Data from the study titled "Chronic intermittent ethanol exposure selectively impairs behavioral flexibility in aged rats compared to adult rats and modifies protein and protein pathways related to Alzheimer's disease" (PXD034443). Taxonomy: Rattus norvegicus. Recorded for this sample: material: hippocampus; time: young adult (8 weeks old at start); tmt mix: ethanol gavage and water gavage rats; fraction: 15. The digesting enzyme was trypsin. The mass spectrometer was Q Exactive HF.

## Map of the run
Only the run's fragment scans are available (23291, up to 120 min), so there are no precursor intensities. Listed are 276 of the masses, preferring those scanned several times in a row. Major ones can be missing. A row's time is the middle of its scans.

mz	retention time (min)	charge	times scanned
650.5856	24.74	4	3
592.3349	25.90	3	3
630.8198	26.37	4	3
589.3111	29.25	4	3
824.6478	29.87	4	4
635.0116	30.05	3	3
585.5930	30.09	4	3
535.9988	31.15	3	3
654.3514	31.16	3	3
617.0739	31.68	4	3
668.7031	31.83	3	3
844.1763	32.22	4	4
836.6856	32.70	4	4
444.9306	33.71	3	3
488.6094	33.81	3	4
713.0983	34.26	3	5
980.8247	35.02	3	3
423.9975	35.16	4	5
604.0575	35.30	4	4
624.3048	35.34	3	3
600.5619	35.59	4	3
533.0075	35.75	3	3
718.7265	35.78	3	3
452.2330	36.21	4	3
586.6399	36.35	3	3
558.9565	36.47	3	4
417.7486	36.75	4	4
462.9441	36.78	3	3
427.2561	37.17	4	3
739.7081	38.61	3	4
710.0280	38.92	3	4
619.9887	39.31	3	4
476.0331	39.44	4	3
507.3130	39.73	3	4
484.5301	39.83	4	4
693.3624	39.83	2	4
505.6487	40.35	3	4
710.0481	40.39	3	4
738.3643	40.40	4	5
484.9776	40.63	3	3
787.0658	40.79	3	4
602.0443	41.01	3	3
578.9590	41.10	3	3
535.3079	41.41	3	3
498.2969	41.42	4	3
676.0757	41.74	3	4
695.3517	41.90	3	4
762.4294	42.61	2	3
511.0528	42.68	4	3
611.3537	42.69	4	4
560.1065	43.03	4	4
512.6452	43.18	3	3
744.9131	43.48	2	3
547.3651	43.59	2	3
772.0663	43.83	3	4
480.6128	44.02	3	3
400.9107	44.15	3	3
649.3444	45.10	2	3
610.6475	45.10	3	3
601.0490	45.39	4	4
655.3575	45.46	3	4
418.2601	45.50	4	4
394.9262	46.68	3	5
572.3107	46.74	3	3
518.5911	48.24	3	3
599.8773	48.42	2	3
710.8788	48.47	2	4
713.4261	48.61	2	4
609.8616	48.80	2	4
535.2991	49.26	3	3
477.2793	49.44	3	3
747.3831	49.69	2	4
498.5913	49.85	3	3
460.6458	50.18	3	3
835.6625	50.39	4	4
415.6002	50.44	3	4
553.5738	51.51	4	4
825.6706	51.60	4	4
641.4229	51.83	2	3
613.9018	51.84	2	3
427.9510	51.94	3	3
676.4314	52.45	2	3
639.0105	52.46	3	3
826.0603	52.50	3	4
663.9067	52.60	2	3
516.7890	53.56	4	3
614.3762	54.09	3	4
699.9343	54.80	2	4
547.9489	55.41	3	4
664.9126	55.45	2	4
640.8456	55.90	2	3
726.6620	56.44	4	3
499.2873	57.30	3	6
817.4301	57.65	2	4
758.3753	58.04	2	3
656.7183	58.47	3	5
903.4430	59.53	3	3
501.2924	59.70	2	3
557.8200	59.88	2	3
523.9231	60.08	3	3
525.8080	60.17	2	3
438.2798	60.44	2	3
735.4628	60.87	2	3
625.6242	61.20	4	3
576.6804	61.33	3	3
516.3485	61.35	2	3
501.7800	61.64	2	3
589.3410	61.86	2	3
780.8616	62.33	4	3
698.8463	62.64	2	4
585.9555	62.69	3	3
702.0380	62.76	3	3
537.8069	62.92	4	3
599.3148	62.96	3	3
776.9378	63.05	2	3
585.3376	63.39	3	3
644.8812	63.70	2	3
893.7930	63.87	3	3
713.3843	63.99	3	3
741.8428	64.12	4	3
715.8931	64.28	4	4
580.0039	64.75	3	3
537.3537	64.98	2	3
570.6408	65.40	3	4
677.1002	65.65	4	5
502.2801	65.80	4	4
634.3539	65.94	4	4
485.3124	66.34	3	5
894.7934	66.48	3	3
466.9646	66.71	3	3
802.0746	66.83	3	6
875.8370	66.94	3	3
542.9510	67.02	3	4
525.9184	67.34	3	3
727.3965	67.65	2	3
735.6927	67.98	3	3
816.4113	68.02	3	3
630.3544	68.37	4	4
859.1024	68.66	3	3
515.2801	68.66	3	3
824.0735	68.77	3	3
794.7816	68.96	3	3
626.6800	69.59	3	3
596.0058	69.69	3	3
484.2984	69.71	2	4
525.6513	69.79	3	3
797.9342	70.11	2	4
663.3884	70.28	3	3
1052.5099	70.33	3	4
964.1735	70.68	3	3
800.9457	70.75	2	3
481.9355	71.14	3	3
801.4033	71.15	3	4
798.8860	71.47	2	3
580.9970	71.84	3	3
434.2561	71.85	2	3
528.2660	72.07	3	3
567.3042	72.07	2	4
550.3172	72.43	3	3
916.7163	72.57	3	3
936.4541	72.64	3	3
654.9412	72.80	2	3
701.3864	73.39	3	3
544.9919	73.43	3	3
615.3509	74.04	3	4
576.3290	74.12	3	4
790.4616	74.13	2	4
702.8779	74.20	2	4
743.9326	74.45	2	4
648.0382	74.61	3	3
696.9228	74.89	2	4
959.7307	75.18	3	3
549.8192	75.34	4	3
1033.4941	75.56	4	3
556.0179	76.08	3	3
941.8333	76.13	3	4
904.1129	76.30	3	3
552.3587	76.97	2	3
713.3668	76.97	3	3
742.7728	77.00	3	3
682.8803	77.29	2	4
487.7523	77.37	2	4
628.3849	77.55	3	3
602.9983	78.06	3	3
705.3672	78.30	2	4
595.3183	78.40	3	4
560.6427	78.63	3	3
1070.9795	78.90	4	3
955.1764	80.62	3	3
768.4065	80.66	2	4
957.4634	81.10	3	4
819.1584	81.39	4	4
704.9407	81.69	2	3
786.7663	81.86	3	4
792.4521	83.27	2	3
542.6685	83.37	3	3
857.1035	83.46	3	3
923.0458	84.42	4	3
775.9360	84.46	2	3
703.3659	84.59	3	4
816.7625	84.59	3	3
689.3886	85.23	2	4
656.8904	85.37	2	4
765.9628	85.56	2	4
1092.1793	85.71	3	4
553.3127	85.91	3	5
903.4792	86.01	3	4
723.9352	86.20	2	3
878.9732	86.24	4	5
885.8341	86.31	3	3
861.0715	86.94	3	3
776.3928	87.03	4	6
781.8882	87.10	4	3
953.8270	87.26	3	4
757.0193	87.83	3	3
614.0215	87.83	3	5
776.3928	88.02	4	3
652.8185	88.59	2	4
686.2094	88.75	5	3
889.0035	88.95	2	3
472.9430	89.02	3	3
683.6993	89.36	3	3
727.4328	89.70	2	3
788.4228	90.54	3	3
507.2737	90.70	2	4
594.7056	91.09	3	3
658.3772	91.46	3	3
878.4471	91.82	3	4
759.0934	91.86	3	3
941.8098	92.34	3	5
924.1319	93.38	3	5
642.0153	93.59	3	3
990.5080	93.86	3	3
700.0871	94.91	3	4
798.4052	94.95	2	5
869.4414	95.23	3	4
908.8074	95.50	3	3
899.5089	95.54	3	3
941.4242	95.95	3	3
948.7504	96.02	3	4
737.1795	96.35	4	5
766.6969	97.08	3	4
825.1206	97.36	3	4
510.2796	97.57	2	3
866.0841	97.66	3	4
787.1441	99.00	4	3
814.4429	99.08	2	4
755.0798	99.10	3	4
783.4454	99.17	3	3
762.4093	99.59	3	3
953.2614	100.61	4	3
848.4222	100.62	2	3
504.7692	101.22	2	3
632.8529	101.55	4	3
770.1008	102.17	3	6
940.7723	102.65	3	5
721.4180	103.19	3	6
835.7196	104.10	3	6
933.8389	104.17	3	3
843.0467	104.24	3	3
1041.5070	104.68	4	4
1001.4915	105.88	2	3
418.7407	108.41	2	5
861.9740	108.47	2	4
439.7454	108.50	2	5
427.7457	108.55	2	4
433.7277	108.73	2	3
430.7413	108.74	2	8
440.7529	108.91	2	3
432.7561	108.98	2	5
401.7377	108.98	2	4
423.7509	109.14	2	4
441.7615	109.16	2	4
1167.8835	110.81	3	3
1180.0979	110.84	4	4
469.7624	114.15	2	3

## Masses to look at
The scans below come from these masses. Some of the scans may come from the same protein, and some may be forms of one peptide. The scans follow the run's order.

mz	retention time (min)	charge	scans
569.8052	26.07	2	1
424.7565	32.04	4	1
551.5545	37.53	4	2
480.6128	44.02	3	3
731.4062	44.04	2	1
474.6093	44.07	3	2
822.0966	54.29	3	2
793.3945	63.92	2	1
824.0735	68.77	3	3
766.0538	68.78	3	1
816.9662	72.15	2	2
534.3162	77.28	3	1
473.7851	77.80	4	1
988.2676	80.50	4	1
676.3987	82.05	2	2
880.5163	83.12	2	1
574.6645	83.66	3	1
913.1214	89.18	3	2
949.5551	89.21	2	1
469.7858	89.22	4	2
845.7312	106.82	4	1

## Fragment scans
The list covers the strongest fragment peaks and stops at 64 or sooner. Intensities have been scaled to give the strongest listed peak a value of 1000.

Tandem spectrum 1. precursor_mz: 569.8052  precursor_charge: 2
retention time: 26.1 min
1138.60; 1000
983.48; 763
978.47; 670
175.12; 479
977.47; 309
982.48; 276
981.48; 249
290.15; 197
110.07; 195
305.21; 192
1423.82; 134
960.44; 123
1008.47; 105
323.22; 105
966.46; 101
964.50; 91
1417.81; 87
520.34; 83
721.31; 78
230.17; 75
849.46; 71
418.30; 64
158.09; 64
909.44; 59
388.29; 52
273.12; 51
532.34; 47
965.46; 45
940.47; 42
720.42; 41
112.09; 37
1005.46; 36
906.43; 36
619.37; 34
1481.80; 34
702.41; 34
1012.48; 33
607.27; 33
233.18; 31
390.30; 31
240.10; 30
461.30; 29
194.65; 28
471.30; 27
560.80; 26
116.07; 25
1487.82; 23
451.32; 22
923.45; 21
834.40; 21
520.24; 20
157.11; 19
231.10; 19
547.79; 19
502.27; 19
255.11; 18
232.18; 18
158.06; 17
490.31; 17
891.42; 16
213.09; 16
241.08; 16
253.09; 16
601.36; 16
Assignment: [TMTpro]-INSTEDR
How sure: firm
Peak assignments: p (1138.60), y1 (175.12), y2 (290.15), whole tag (305.21), b6 (964.50), y6 (721.31), b5 (849.46), b1 (418.30), y1-NH3 (158.09), y2-NH3 (273.12), b2 (532.34), b4 (720.42), imm. R-NH3 (112.09), b3 (619.37), b4-H2O (702.41), y5 (607.27), a1 (390.30), p-H2O^2+ (560.80), y4 (520.24), y1-H2O (157.11), b3-H2O (601.36)

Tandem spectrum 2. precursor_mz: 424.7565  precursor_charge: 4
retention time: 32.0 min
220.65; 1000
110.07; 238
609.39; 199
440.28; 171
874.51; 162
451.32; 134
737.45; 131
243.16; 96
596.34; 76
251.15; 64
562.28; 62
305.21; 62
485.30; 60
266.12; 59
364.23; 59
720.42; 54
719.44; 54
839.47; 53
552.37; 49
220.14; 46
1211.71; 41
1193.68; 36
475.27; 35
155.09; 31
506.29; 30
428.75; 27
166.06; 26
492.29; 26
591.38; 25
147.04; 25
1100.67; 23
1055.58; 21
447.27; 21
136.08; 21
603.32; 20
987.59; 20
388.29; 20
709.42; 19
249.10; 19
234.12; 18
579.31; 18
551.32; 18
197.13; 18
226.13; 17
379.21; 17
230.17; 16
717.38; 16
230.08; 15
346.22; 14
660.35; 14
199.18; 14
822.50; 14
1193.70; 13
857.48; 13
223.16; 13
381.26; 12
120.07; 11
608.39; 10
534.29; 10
Assignment: [TMTpro]-YQLIHQGTK[TMTpro]
How sure: firm
Peak assignments: imm. H (110.07), y3 (609.39), a1 (440.28), y5 (874.51), y1 (451.32), y4 (737.45), b2 (596.34), int(IH) (251.15), whole tag (305.21), int(HQ) (266.12), int(LIH) (364.23), y4-NH3 (720.42), y4-H2O (719.44), y2 (552.37), y8-NH3 (1211.71), y5-H2O^2+ (428.75), int(QLIH) (492.29), y3-H2O (591.38), y7 (1100.67), imm. Y (136.08), y6 (987.59), b3 (709.42), b2-NH3 (579.31), int(IHQ) (379.21), b4 (822.50), y5-NH3 (857.48), int(IH-CO) (223.16)

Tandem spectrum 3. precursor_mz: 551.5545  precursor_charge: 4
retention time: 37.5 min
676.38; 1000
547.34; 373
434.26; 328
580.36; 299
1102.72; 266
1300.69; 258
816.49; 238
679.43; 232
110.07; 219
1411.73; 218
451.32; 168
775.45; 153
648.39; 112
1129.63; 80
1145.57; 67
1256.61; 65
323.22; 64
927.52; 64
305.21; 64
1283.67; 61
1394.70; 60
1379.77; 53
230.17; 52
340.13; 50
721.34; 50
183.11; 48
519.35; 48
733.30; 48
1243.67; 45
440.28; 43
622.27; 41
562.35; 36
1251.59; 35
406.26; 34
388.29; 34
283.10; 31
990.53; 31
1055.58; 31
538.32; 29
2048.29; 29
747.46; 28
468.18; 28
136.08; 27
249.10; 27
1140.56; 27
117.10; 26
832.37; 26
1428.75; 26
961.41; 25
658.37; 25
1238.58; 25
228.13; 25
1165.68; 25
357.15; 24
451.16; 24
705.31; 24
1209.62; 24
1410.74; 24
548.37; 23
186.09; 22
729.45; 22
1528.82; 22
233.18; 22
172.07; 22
Assignment: [TMTpro]-ELEVQGNGQQHVEK[TMTpro]
How sure: firm
Peak assignments: b3 (676.38), b2 (547.34), b1 (434.26), y2 (580.36), y9 (1300.69), y4 (816.49), y3 (679.43), imm. H (110.07), y10-NH3 (1411.73), y1 (451.32), b4 (775.45), a3 (648.39), y7 (1129.63), y5-NH3 (927.52), whole tag (305.21), y9-NH3 (1283.67), a2 (519.35), y8 (1243.67), y2-H2O (562.35), a1 (406.26), y6-NH3 (1055.58), a4 (747.46), y10 (1428.75), b3-H2O (658.37), int(VQ) (228.13), int(QGNG) (357.15), y10-H2O (1410.74), int(QG) (186.09), int(GN) (172.07)

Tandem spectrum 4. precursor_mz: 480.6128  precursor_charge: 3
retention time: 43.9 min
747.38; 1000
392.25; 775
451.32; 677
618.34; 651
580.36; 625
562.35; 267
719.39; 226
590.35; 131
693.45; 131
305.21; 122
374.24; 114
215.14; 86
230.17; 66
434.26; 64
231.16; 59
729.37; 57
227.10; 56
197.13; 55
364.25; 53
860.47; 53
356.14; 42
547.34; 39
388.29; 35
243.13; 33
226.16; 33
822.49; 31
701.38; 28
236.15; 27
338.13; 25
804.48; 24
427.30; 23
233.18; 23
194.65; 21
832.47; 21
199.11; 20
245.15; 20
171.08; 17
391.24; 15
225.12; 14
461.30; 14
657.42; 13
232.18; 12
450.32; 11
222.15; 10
Assignment: [TMTpro]-SPEELEK[TMTpro]
How sure: fair
Not ruled out: [TMTpro]-SPEEIEK[TMTpro] (speculative)
Peak assignments for the first candidate: b4 (747.38), b1 (392.25), y1 (451.32), b3 (618.34), y2 (580.36), y2-H2O (562.35), a4 (719.39), a3 (590.35), y3 (693.45), whole tag (305.21), int(EL-CO) (215.14), b4-H2O (729.37), int(PE) (227.10), a1 (364.25), b5 (860.47), int(PEE) (356.14), int(EL) (243.13), y1^2+ (226.16), y4 (822.49), int(PEE-H2O) (338.13), y4-H2O (804.48), a5 (832.47), int(PE-CO) (199.11), int(EL-H2O) (225.12), a2 (461.30)

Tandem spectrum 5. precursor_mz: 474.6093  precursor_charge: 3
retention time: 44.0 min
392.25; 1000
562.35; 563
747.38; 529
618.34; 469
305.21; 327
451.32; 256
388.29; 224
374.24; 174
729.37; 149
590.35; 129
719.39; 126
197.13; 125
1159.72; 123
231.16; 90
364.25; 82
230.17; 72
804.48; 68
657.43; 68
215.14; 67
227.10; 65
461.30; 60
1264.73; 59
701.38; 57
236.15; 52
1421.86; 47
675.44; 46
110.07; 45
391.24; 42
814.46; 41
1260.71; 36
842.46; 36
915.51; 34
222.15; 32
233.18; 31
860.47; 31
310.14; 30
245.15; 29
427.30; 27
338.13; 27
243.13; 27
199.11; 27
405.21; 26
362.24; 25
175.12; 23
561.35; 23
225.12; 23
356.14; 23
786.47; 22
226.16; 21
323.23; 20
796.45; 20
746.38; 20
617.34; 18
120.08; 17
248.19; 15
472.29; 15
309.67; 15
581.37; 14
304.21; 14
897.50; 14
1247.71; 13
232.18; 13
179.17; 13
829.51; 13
Assignment: [TMTpro]-SPEELE[Dehydrated]K[TMTpro]
How sure: fair
Not ruled out: [TMTpro]-SPEEIE[Dehydrated]K[TMTpro] (speculative)
Peak assignments for the first candidate: b1 (392.25), y2 (562.35), b4 (747.38), b3 (618.34), whole tag (305.21), y1 (451.32), b4-H2O (729.37), a3 (590.35), a4 (719.39), int(LE[Dehydrated]-CO) (197.13), a1 (364.25), y4 (804.48), y3-H2O (657.43), int(EL-CO) (215.14), int(PE) (227.10), a2 (461.30), y3 (675.44), b5-H2O (842.46), y5-H2O (915.51), b5 (860.47), int(PEE-H2O) (338.13), int(EL) (243.13), int(PE-CO) (199.11), int(LE[Dehydrated]) (225.12), int(PEE) (356.14), y4-H2O (786.47), y1^2+ (226.16)

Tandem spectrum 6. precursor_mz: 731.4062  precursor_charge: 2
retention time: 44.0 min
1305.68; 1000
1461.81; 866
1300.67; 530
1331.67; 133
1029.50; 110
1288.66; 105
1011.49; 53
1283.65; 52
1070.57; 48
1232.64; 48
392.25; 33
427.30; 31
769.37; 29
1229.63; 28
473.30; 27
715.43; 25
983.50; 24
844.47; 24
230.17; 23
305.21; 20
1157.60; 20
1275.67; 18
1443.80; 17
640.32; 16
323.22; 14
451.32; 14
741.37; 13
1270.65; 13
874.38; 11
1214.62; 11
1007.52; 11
Assignment: [TMTpro]-SPEELEK[TMTpro] with a sodium ion in place of a proton (+21.982 Da) (unlocalised)
How sure: speculative
Not ruled out: [TMTpro]-SPEEIEK[TMTpro] and a sodium ion in place of a proton (+21.982 Da), position not fixed by the fragments (speculative)
Peak assignments for the first candidate: p (1461.81), b6 (1011.49), y6 (1070.57), b1 (392.25), y3 (715.43), a6 (983.50), y4 (844.47), whole tag (305.21), y1 (451.32)

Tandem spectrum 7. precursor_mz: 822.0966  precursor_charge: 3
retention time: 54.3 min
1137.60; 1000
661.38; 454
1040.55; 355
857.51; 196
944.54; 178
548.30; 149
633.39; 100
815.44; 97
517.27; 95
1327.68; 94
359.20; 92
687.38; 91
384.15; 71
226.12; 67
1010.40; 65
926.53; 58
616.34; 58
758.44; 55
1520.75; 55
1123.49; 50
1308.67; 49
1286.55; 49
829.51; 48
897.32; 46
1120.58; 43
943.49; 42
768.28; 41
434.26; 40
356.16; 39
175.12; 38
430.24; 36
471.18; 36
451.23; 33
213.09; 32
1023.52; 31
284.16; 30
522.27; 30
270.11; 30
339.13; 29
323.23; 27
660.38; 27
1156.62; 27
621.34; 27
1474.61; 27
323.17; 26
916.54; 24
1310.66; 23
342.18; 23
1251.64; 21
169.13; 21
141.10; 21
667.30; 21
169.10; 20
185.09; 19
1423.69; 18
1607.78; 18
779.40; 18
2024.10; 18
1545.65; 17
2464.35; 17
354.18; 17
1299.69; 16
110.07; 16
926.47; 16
Assignment: [TMTpro]-ENLPVSPDGNPPQQAVSAPSR
How sure: firm
Peak assignments: y11 (1137.60), b3 (661.38), y10 (1040.55), b5 (857.51), b6 (944.54), b2 (548.30), a3 (633.39), y8 (815.44), y5 (517.27), b10 (1327.68), y3 (359.20), y7 (687.38), int(PDGN) (384.15), int(PQ) (226.12), b6-H2O (926.53), y6 (616.34), b4 (758.44), y15 (1520.75), y13 (1308.67), a5 (829.51), y11-NH3 (1120.58), y9 (943.49), b1 (434.26), y1 (175.12), y4 (430.24), int(PPQQ) (451.23), int(PD) (213.09), y10-NH3 (1023.52), int(PVS) (284.16), int(PPQQA) (522.27), int(PDG) (270.11), b8 (1156.62), int(PPQQAV) (621.34), int(PPQ) (323.17), a6 (916.54), b10-NH3 (1310.66), y3-NH3 (342.18), y12 (1251.64), int(AP-CO) (141.10), int(AP) (169.10), int(SP) (185.09), y14 (1423.69), y16 (1607.78), int(PQQ) (354.18), a10 (1299.69), y9-NH3 (926.47)

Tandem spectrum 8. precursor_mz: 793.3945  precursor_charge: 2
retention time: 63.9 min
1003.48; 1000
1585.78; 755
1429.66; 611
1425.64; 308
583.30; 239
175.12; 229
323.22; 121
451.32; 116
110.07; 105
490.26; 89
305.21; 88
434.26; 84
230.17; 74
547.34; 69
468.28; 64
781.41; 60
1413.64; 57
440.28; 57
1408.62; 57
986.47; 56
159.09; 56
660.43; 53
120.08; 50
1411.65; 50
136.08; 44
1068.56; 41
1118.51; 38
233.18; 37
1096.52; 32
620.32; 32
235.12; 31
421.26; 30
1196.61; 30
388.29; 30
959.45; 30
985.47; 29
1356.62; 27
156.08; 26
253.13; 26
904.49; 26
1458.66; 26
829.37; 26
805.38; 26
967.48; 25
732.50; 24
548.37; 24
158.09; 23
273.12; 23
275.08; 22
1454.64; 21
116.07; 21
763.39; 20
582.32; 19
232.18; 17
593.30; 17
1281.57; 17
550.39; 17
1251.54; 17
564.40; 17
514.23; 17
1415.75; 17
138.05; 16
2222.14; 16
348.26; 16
Assignment: [TMTpro]-YDPTWESLDR
How sure: firm
Peak assignments: y8 (1003.48), p (1585.78), b2 (583.30), y1 (175.12), y4 (490.26), whole tag (305.21), b1 (468.28), b4 (781.41), a1 (440.28), y8-NH3 (986.47), imm. W (159.09), imm. Y (136.08), y9 (1118.51), b6 (1096.52), y8-H2O (985.47), y6 (805.38), b5 (967.48), y1-NH3 (158.09), y2-NH3 (273.12), b4-H2O (763.39), int(PTWE) (514.23)

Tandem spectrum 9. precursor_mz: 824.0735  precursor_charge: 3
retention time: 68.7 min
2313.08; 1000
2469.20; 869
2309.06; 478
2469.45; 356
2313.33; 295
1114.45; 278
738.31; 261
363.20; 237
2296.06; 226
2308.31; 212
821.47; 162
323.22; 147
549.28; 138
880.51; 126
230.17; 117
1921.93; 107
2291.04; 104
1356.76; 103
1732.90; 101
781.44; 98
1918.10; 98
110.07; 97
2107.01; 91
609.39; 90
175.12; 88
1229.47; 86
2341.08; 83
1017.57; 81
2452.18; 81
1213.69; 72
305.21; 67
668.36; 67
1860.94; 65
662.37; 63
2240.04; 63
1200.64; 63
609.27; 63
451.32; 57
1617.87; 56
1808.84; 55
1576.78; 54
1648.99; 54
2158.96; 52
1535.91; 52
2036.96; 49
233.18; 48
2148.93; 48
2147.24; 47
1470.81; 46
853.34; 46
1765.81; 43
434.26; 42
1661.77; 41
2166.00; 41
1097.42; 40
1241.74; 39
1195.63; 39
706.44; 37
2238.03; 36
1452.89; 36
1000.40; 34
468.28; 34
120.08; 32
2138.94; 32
Assignment: [TMTpro]-EDIFK[TMTpro]DNFDEMDTSR
How sure: firm
Peak assignments: y9 (1114.45), y6 (738.31), y3 (363.20), b2 (549.28), y13 (1921.93), b6 (1356.76), b9 (1732.90), y1 (175.12), y10 (1229.47), whole tag (305.21), b3 (662.37), y5 (609.27), b8 (1617.87), y12 (1808.84), y14 (2036.96), b7 (1470.81), y7 (853.34), b1 (434.26), y11 (1661.77), y9-NH3 (1097.42), b5 (1241.74), y8 (1000.40), imm. F (120.08)

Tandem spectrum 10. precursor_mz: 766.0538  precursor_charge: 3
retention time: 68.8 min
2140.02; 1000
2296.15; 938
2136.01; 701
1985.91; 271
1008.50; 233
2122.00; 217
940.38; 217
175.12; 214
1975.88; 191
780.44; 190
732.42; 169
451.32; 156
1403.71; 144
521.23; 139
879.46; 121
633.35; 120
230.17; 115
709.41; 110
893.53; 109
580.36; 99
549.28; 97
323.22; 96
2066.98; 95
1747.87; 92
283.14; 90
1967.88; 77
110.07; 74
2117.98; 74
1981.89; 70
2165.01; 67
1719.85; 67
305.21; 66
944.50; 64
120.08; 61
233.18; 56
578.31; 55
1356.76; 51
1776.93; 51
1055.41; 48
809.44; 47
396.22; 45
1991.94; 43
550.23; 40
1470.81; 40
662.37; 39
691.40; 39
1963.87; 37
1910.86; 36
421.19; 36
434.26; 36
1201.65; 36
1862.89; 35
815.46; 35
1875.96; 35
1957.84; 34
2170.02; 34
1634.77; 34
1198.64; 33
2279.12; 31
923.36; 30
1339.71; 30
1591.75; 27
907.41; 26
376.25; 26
Assignment: [TMTpro]-EDIFK[TMTpro]DNFEEMDR
How sure: firm
Peak assignments: p (2296.15), y7 (940.38), y1 (175.12), b2 (549.28), y11 (1747.87), whole tag (305.21), imm. F (120.08), b6 (1356.76), y8 (1055.41), b4 (809.44), y4 (550.23), b7 (1470.81), b3 (662.37), y3 (421.19), b1 (434.26), y12 (1862.89), b10 (1875.96), y10 (1634.77), y7-NH3 (923.36)

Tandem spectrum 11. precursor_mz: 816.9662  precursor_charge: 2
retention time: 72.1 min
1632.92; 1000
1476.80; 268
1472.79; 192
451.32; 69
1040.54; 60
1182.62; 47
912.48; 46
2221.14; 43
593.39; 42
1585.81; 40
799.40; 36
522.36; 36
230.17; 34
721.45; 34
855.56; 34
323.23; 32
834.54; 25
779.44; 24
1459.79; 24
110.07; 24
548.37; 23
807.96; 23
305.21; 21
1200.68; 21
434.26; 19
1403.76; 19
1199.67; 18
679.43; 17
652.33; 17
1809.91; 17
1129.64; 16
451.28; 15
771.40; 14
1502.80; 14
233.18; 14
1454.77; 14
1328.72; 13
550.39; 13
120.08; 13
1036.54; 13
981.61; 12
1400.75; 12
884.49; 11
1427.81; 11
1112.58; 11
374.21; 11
Assignment: [TMTpro]-EW[Dioxidation]FLQAAK[TMTpro]
How sure: good
Peak assignments: p (1632.92), y1 (451.32), b5 (1040.54), b7 (1182.62), b4 (912.48), y3 (593.39), b3 (799.40), y2 (522.36), y4 (721.45), y5 (834.54), p-H2O^2+ (807.96), whole tag (305.21), y7 isotope (1200.68), b1 (434.26), y7 (1199.67), b2 (652.33), a3 (771.40), imm. F (120.08), y6 (981.61), a4 (884.49)

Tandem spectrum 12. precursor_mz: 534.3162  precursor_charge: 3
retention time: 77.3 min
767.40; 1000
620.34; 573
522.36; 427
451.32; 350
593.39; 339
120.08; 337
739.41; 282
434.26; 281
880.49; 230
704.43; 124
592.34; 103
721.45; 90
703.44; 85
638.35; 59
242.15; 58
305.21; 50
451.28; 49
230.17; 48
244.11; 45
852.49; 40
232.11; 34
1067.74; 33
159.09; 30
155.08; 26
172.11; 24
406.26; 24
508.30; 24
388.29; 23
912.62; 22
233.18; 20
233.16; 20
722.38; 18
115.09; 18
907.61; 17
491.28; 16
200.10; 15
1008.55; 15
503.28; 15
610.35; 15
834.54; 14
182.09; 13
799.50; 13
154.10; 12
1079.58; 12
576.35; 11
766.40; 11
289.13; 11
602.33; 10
Relative to scan 11, the neutral mass is about 31.99 Da lighter. Recurring here: scan 11's b1, y1, y2, y3, y4 and y5. Shifted by that mass: scan 11's b2 to 620.34, b3 to 767.40, b4 to 880.49, b5 to 1008.55.
Assignment: [TMTpro]-EWFLQAAK[TMTpro]
How sure: firm
Peak assignments: b3 (767.40), b2 (620.34), y2 (522.36), y1 (451.32), y3 (593.39), imm. F (120.08), a3 (739.41), b1 (434.26), b4 (880.49), y4-NH3 (704.43), a2 (592.34), y4 (721.45), y4-H2O (703.44), int(LQ) (242.15), whole tag (305.21), a4 (852.49), imm. W (159.09), int(QA-CO) (172.11), a1 (406.26), int(QA) (200.10), b5 (1008.55), y5 (834.54), b6 (1079.58), b2-H2O (602.33)

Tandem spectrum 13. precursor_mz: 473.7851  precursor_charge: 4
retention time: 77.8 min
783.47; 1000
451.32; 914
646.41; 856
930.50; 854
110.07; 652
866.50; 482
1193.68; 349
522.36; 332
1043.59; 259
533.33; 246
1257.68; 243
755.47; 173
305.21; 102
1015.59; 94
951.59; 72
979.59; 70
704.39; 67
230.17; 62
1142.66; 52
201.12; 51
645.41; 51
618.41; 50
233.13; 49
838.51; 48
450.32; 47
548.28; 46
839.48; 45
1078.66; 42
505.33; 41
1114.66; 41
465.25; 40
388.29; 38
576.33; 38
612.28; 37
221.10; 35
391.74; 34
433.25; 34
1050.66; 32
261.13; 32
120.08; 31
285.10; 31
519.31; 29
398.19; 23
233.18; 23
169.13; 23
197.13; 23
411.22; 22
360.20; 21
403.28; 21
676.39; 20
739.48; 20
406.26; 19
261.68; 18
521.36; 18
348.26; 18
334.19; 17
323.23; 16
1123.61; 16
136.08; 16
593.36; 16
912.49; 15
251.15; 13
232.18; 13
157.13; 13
Assignment: [TMTpro]-EVLHM[Oxidation]LVDLAK[TMTpro]
How sure: firm
Peak assignments: b4 (783.47), y1 (451.32), b3 (646.41), b5 (930.50), imm. H (110.07), b5-CH4SO (866.50), b8-CH4SO (1193.68), y2 (522.36), b6 (1043.59), b2 (533.33), b8 (1257.68), a4 (755.47), whole tag (305.21), a6 (1015.59), b6-CH4SO (979.59), b7 (1142.66), a3 (618.41), int(M[Oxidation]L-CO) (233.13), b7-CH4SO (1078.66), a2 (505.33), a7 (1114.66), int(M[Oxidation]L) (261.13), int(HM[Oxidation]) (285.10), int(LHM[Oxidation]) (398.19), int(M[Oxidation]LV) (360.20), a1 (406.26), y2^2+ (261.68), b5-H2O (912.49), int(LH) (251.15)

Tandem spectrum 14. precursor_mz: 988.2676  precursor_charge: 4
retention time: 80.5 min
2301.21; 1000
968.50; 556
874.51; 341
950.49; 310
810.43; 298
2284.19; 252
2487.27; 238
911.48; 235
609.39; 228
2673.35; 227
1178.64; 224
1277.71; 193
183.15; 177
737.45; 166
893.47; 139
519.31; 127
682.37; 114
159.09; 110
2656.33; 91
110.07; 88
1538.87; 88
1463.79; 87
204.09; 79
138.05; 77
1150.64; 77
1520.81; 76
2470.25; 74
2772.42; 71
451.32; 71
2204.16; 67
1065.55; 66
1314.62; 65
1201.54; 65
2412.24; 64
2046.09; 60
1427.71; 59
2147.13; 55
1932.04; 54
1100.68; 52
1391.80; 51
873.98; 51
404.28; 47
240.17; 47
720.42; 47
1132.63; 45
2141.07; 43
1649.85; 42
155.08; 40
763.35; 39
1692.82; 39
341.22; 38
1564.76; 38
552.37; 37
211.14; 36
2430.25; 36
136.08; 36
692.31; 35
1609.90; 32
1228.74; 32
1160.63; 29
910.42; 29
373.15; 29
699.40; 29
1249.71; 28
Relative to scan 2, this peptide measures about 2254.04 Da heavier. The peaks in common include that scan's y1, y2, y3, y4, y5 and y7.
Assignment: [TMTpro]-VDYQTGPIVWGEPGTNGQHAFYQLIHQGTK[TMTpro]
How sure: firm
Peak assignments: y18 (2301.21), b6 (968.50), y5 (874.51), b6-H2O (950.49), b4 (810.43), y18-NH3 (2284.19), y20 (2487.27), b5 (911.48), y3 (609.39), y21 (2673.35), b8 (1178.64), b9 (1277.71), int(PI-CO) (183.15), y4 (737.45), b5-H2O (893.47), b2 (519.31), b3 (682.37), imm. W (159.09), y21-NH3 (2656.33), imm. H (110.07), y10 (1538.87), b10 (1463.79), a8 (1150.64), b11 (1520.81), y20-NH3 (2470.25), y22 (2772.42), y1 (451.32), y17 (2204.16), b7 (1065.55), y15 (2046.09), y16 (2147.13), y14 (1932.04), y7 (1100.68), y9 (1391.80), y12^2+ (873.98), b1 (404.28), y4-NH3 (720.42), b12 (1649.85), int(GP) (155.08), y2 (552.37), int(PI) (211.14), y19 (2430.25), imm. Y (136.08), y11 (1609.90), y8 (1228.74), b8-H2O (1160.63), int(WGE) (373.15), a9 (1249.71)

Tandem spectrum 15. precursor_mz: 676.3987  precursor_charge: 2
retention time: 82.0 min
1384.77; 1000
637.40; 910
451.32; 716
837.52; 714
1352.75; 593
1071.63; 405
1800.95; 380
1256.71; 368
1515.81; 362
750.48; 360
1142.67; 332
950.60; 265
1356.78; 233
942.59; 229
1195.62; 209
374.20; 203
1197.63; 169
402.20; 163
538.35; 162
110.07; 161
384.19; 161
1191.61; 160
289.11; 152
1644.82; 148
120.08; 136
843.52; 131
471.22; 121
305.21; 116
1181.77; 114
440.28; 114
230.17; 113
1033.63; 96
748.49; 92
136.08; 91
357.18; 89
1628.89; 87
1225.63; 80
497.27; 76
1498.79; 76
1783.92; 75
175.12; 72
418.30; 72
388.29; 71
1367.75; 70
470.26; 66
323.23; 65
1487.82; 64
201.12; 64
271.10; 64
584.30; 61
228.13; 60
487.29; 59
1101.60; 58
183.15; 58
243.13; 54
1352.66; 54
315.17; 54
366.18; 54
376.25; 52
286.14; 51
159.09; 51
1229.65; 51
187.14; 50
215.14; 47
Assignment: SSGGLLSLWK[TMTpro]
How sure: firm
Peak assignments: y2 (637.40), y1 (451.32), y4 (837.52), y3 (750.48), y5 (950.60), a5 (374.20), b5 (402.20), b5-H2O (384.19), b4 (289.11), whole tag (305.21), b6-H2O (497.27), b4-H2O (271.10), b7-H2O (584.30), int(GGL) (228.13), int(SGGL) (315.17), imm. W (159.09)

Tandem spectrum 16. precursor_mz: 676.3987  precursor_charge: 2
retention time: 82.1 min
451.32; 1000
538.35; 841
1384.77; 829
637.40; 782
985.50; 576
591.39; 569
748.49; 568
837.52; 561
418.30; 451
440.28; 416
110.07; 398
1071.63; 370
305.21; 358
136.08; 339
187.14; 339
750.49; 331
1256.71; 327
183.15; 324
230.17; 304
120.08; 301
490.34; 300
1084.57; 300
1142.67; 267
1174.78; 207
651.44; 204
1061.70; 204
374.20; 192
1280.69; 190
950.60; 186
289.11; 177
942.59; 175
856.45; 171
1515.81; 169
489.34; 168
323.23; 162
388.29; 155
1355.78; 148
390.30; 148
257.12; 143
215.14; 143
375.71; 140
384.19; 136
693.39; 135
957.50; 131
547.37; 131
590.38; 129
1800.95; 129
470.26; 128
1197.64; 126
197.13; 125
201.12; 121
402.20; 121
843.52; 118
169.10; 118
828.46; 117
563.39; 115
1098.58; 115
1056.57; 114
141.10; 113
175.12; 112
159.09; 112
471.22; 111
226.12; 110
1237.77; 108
Same precursor as scan 15 and at about the same time. The peaks in common include that scan's b4, b5, y1, y2, y3, y4 and y5.
Assignment: SSGGLLSLWK[TMTpro]
How sure: firm
Peak assignments: y1 (451.32), y2 (637.40), y4 (837.52), whole tag (305.21), y3 (750.49), a5 (374.20), y5 (950.60), b4 (289.11), b5-H2O (384.19), b5 (402.20), imm. W (159.09)

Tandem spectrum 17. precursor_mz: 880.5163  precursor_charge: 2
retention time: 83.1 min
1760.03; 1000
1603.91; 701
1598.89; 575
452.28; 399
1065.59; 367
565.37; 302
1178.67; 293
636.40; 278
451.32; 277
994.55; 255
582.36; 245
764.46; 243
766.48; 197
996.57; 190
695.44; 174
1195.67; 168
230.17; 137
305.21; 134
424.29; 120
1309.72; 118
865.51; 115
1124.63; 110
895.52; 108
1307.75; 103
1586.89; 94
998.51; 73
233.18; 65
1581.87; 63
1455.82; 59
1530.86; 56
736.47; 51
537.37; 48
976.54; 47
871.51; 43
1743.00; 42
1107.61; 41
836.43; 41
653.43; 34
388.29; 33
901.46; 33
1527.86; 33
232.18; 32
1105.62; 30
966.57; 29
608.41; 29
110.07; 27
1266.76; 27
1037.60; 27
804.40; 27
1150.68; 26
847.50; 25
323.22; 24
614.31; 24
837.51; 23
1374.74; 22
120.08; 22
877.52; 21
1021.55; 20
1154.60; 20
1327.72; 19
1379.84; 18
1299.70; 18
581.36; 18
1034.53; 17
Assignment: [TMTpro]-FLAQTEALMK[TMTpro]
How sure: firm
Peak assignments: p (1760.03), b1 (452.28), b7 (1065.59), b2 (565.37), b8 (1178.67), b3 (636.40), y1 (451.32), b6 (994.55), y2 (582.36), b4 (764.46), y4 (766.48), y6 (996.57), y3 (695.44), y8 (1195.67), whole tag (305.21), a1 (424.29), b9 (1309.72), b5 (865.51), y7 (1124.63), y5 (895.52), a4 (736.47), a2 (537.37), b6-H2O (976.54), p-H2O^2+ (871.51), y7-NH3 (1107.61), a3 (608.41), a7 (1037.60), a8 (1150.68), b5-H2O (847.50), a5 (837.51), imm. F (120.08), y5-H2O (877.52)

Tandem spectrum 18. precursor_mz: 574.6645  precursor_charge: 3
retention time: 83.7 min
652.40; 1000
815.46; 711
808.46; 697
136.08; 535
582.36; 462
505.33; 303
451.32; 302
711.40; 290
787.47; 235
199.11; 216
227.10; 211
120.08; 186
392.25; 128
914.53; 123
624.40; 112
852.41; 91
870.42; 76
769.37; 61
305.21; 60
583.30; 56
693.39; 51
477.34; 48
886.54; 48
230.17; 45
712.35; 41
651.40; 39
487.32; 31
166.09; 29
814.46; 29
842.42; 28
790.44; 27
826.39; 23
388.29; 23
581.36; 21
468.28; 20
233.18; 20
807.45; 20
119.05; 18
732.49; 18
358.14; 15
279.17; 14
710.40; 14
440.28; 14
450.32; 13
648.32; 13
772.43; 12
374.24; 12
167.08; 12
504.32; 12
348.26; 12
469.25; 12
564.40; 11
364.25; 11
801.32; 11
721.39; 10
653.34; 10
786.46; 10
Assignment: [TMTpro]-SIFYVPEMK[TMTpro]
How sure: firm
Peak assignments: b3 (652.40), b4 (815.46), y4 (808.46), imm. Y (136.08), y2 (582.36), b2 (505.33), y1 (451.32), y3 (711.40), a4 (787.47), int(PE-CO) (199.11), int(PE) (227.10), imm. F (120.08), b1 (392.25), b5 (914.53), a3 (624.40), whole tag (305.21), y3-H2O (693.39), a2 (477.34), a5 (886.54), b2-H2O (487.32), y4-H2O (790.44), int(PEM) (358.14), a1 (364.25)

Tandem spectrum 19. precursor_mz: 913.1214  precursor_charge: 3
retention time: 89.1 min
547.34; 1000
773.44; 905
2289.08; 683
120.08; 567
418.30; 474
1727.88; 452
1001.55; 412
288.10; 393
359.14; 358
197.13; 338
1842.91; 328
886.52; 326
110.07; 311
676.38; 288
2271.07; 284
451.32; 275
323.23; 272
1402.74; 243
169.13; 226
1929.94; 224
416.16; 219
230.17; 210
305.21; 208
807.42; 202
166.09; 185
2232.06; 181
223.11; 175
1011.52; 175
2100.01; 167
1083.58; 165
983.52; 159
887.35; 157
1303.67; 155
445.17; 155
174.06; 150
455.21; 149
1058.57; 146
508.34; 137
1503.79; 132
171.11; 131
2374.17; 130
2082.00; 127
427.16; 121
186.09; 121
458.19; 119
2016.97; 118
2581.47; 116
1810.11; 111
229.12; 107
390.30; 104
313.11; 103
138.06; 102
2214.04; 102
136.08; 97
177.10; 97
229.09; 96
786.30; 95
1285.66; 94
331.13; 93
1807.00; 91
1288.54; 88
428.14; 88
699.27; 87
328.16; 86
Assignment: [TMTpro]-IEPELDGSSAVTSHDSSTNGLIGF
How sure: firm
Peak assignments: b2 (547.34), b4 (773.44), b20 (2289.08), imm. F (120.08), b1 (418.30), b14 (1727.88), b6 (1001.55), b15 (1842.91), b5 (886.52), imm. H (110.07), b20-H2O (2271.07), b11 (1402.74), b16 (1929.94), whole tag (305.21), y1 (166.09), b19 (2232.06), y2 (223.11), b18-H2O (2100.01), b10 (1303.67), int(PELD) (455.21), b7 (1058.57), b12 (1503.79), int(AV) (171.11), int(SHDS) (427.16), b17 (2016.97), int(LD) (229.12), a1 (390.30), b19-H2O (2214.04), b10-H2O (1285.66)

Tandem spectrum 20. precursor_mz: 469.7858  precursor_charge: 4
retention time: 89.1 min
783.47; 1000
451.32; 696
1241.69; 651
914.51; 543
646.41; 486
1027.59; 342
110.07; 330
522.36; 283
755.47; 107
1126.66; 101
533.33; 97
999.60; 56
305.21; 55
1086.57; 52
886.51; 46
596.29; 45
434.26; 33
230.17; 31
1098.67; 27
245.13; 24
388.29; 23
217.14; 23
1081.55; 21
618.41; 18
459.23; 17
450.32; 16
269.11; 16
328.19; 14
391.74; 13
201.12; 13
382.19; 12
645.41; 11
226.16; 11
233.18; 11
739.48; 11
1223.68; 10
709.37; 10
Against scan 13, the neutral mass is about 16.00 Da lighter. Shared peaks include scan 13's b2, b3, b4, y1 and y2. Shifted by that mass: that scan's b5 to 914.51, b6 to 1027.59, b7 to 1126.66, b8 to 1241.69.
Assignment: [TMTpro]-EVLHMLVDLAK[TMTpro]
How sure: firm
Peak assignments: b4 (783.47), y1 (451.32), b8 (1241.69), b5 (914.51), b3 (646.41), b6 (1027.59), imm. H (110.07), y2 (522.36), a4 (755.47), b7 (1126.66), b2 (533.33), a6 (999.60), whole tag (305.21), a5 (886.51), b1 (434.26), a7 (1098.67), int(ML) (245.13), int(ML-CO) (217.14), a3 (618.41), int(MLVD) (459.23), int(HM) (269.11), int(LVD) (328.19), int(LHM) (382.19), y1^2+ (226.16), b8-H2O (1223.68)

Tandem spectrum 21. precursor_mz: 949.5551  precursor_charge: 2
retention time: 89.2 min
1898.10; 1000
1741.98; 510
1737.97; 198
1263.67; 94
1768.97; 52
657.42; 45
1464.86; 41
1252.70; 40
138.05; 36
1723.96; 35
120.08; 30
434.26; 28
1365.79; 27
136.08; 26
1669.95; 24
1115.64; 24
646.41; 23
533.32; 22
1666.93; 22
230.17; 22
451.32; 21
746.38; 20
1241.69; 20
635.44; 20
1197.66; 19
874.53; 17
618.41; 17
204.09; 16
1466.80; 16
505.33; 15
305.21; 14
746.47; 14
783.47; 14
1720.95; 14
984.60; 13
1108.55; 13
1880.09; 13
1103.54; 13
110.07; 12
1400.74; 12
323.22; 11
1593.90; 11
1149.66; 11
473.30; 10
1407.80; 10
Against scan 20, this peptide measures about 21.98 Da heavier. Shared peaks include that scan's b1, b2, b3, b4 and y1. Shifted by that mass: that scan's b8 to 1263.67.
Assignment: [TMTpro]-EVLHMLVDLAK[TMTpro] and a sodium ion in place of a proton (+21.982 Da), position not fixed by the fragments
How sure: good
Peak assignments: p (1898.10), b8 (1263.67), y10 (1464.86), y8 (1252.70), b1 (434.26), y9 (1365.79), y7 (1115.64), b3 (646.41), b2 (533.32), y1 (451.32), y3 (635.44), a3 (618.41), a2 (505.33), whole tag (305.21), b4 (783.47), y6 (984.60), imm. H (110.07)

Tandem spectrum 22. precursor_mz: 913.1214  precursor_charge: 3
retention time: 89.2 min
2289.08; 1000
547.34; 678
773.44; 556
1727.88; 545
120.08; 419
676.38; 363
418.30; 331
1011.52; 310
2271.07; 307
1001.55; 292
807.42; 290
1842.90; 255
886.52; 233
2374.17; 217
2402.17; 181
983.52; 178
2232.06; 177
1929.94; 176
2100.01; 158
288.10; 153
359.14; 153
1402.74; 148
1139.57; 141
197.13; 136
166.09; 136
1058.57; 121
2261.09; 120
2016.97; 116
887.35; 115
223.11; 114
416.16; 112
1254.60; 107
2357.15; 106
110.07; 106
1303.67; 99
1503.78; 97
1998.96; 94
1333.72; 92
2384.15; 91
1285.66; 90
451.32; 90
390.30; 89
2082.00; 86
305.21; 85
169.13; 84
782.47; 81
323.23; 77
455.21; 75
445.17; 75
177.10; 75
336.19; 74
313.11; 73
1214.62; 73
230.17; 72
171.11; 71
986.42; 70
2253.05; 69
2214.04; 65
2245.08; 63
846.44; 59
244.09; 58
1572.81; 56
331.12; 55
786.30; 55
Same precursor as scan 19 and at about the same time. Recurring here: that scan's b14, b15, b16, b17, b19, b20, y1 and y2.
Assignment: [TMTpro]-IEPELDGSSAVTSHDSSTNGLIGF
How sure: firm
Peak assignments: b20 (2289.08), b2 (547.34), b4 (773.44), b14 (1727.88), imm. F (120.08), b1 (418.30), b20-H2O (2271.07), b6 (1001.55), b15 (1842.90), b5 (886.52), a21 (2374.17), b21 (2402.17), b19 (2232.06), b16 (1929.94), b18-H2O (2100.01), b11 (1402.74), y1 (166.09), b7 (1058.57), a20 (2261.09), b17 (2016.97), y2 (223.11), imm. H (110.07), b10 (1303.67), b12 (1503.78), b17-H2O (1998.96), b21-H2O (2384.15), b10-H2O (1285.66), a1 (390.30), whole tag (305.21), int(PELD) (455.21), y3 (336.19), b9-H2O (1214.62), int(AV) (171.11), b19-H2O (2214.04), b13-H2O (1572.81)

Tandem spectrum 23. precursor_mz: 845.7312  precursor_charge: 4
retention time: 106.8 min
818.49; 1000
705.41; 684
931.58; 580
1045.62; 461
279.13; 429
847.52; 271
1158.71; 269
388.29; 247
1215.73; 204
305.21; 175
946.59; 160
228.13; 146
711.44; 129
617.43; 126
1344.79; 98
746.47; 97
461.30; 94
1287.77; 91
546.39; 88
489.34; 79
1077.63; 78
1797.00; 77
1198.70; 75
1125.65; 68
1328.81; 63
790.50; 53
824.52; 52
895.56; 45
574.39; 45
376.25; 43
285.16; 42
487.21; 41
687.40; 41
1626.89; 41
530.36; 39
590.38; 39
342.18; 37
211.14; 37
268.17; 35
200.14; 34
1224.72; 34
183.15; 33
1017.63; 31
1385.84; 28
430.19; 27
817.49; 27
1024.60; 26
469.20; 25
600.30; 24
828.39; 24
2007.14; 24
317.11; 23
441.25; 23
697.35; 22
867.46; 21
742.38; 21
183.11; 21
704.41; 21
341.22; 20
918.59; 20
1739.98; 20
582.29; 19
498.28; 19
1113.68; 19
Assignment: [TMTpro]-AITDIINIGIGGSDLGPLMVTEALK[TMTpro]PY
How sure: firm
Peak assignments: b5 (818.49), b4 (705.41), b6 (931.58), b7 (1045.62), y2 (279.13), b8 (1158.71), b9 (1215.73), whole tag (305.21), int(IN) (228.13), y3 (711.44), int(ALK[TMTpro]) (617.43), int(EALK[TMTpro]) (746.47), int(LK[TMTpro]) (546.39), b2 (489.34), b16-H2O (1797.00), b9-NH3 (1198.70), y7 (1125.65), b10 (1328.81), a5 (790.50), y4 (824.52), y5 (895.56), b1 (376.25), int(NIG) (285.16), b4-H2O (687.40), b14-H2O (1626.89), int(K[TMTpro]P) (530.36), b3 (590.38), int(PLM) (342.18), int(PL) (211.14), int(LGP) (268.17), int(IN-CO) (200.14), y8 (1224.72), int(PL-CO) (183.15), a7 (1017.63), b11 (1385.84), y6 (1024.60), b18-H2O (2007.14), int(GGSD) (317.11), int(PLMV) (441.25), int(IIN) (341.22), b15-H2O (1739.98)

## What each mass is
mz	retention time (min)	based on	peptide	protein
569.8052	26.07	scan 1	[TMTpro]-INSTEDR	Gpi
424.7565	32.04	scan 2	[TMTpro]-YQLIHQGTK[TMTpro]	Gpi
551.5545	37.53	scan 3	[TMTpro]-ELEVQGNGQQHVEK[TMTpro]	Plxna2
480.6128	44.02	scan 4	[TMTpro]-SPEELEK[TMTpro] (I or L uncertain)	Gpi (or a close relative)
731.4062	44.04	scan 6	[TMTpro]-SPEELEK[TMTpro] with a sodium ion in place of a proton (+21.982 Da); the site is not settled (only a guess)	Gpi (or a close relative), if the peptide is right
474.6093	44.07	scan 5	[TMTpro]-SPEELE[Dehydrated]K[TMTpro] (I or L uncertain)	Gpi (or a close relative)
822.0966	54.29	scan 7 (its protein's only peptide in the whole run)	[TMTpro]-ENLPVSPDGNPPQQAVSAPSR	Tp53bp2 (rests on one peptide)
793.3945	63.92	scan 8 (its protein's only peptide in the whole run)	[TMTpro]-YDPTWESLDR	Fuca2 (rests on one peptide)
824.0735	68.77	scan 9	[TMTpro]-EDIFK[TMTpro]DNFDEMDTSR	Tubg1
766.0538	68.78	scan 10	[TMTpro]-EDIFK[TMTpro]DNFEEMDR	a variant or close relative of Tubg1
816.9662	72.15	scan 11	[TMTpro]-EW[Dioxidation]FLQAAK[TMTpro]	Gpi
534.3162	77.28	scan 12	[TMTpro]-EWFLQAAK[TMTpro]	Gpi
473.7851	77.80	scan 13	[TMTpro]-EVLHM[Oxidation]LVDLAK[TMTpro]	Gpi
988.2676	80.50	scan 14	[TMTpro]-VDYQTGPIVWGEPGTNGQHAFYQLIHQGTK[TMTpro]	Gpi
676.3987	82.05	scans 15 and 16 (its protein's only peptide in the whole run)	SSGGLLSLWK[TMTpro]	Plekho2 (rests on one peptide)
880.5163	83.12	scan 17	[TMTpro]-FLAQTEALMK[TMTpro]	Gpi
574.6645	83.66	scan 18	[TMTpro]-SIFYVPEMK[TMTpro]	Trap1
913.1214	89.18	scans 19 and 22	[TMTpro]-IEPELDGSSAVTSHDSSTNGLIGF	Gpi
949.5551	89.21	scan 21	[TMTpro]-EVLHMLVDLAK[TMTpro] + a sodium ion in place of a proton (+21.982 Da) (site open)	Gpi
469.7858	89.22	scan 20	[TMTpro]-EVLHMLVDLAK[TMTpro]	Gpi
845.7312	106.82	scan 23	[TMTpro]-AITDIINIGIGGSDLGPLMVTEALK[TMTpro]PY	Gpi

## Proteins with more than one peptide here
- Scans 1, 2, 4, 5, 11, 12, 13, 14, 17, 19, 20, 21, 22 and 23: 9 peptides of Glucose-6-phosphate isomerase (Gpi, Q6P6V0). These scans cover residues 63-73, 90-96, 148-174, 227-234, 371-400, 429-438, 455-461 and 525-548 of its 558 residues. 1 of the peptides could also come from a close relative. Scan 6 may belong here too.
- Scans 9 and 10: 2 peptides of Tubulin gamma-1 chain (Tubg1, P83888) or of its close relatives.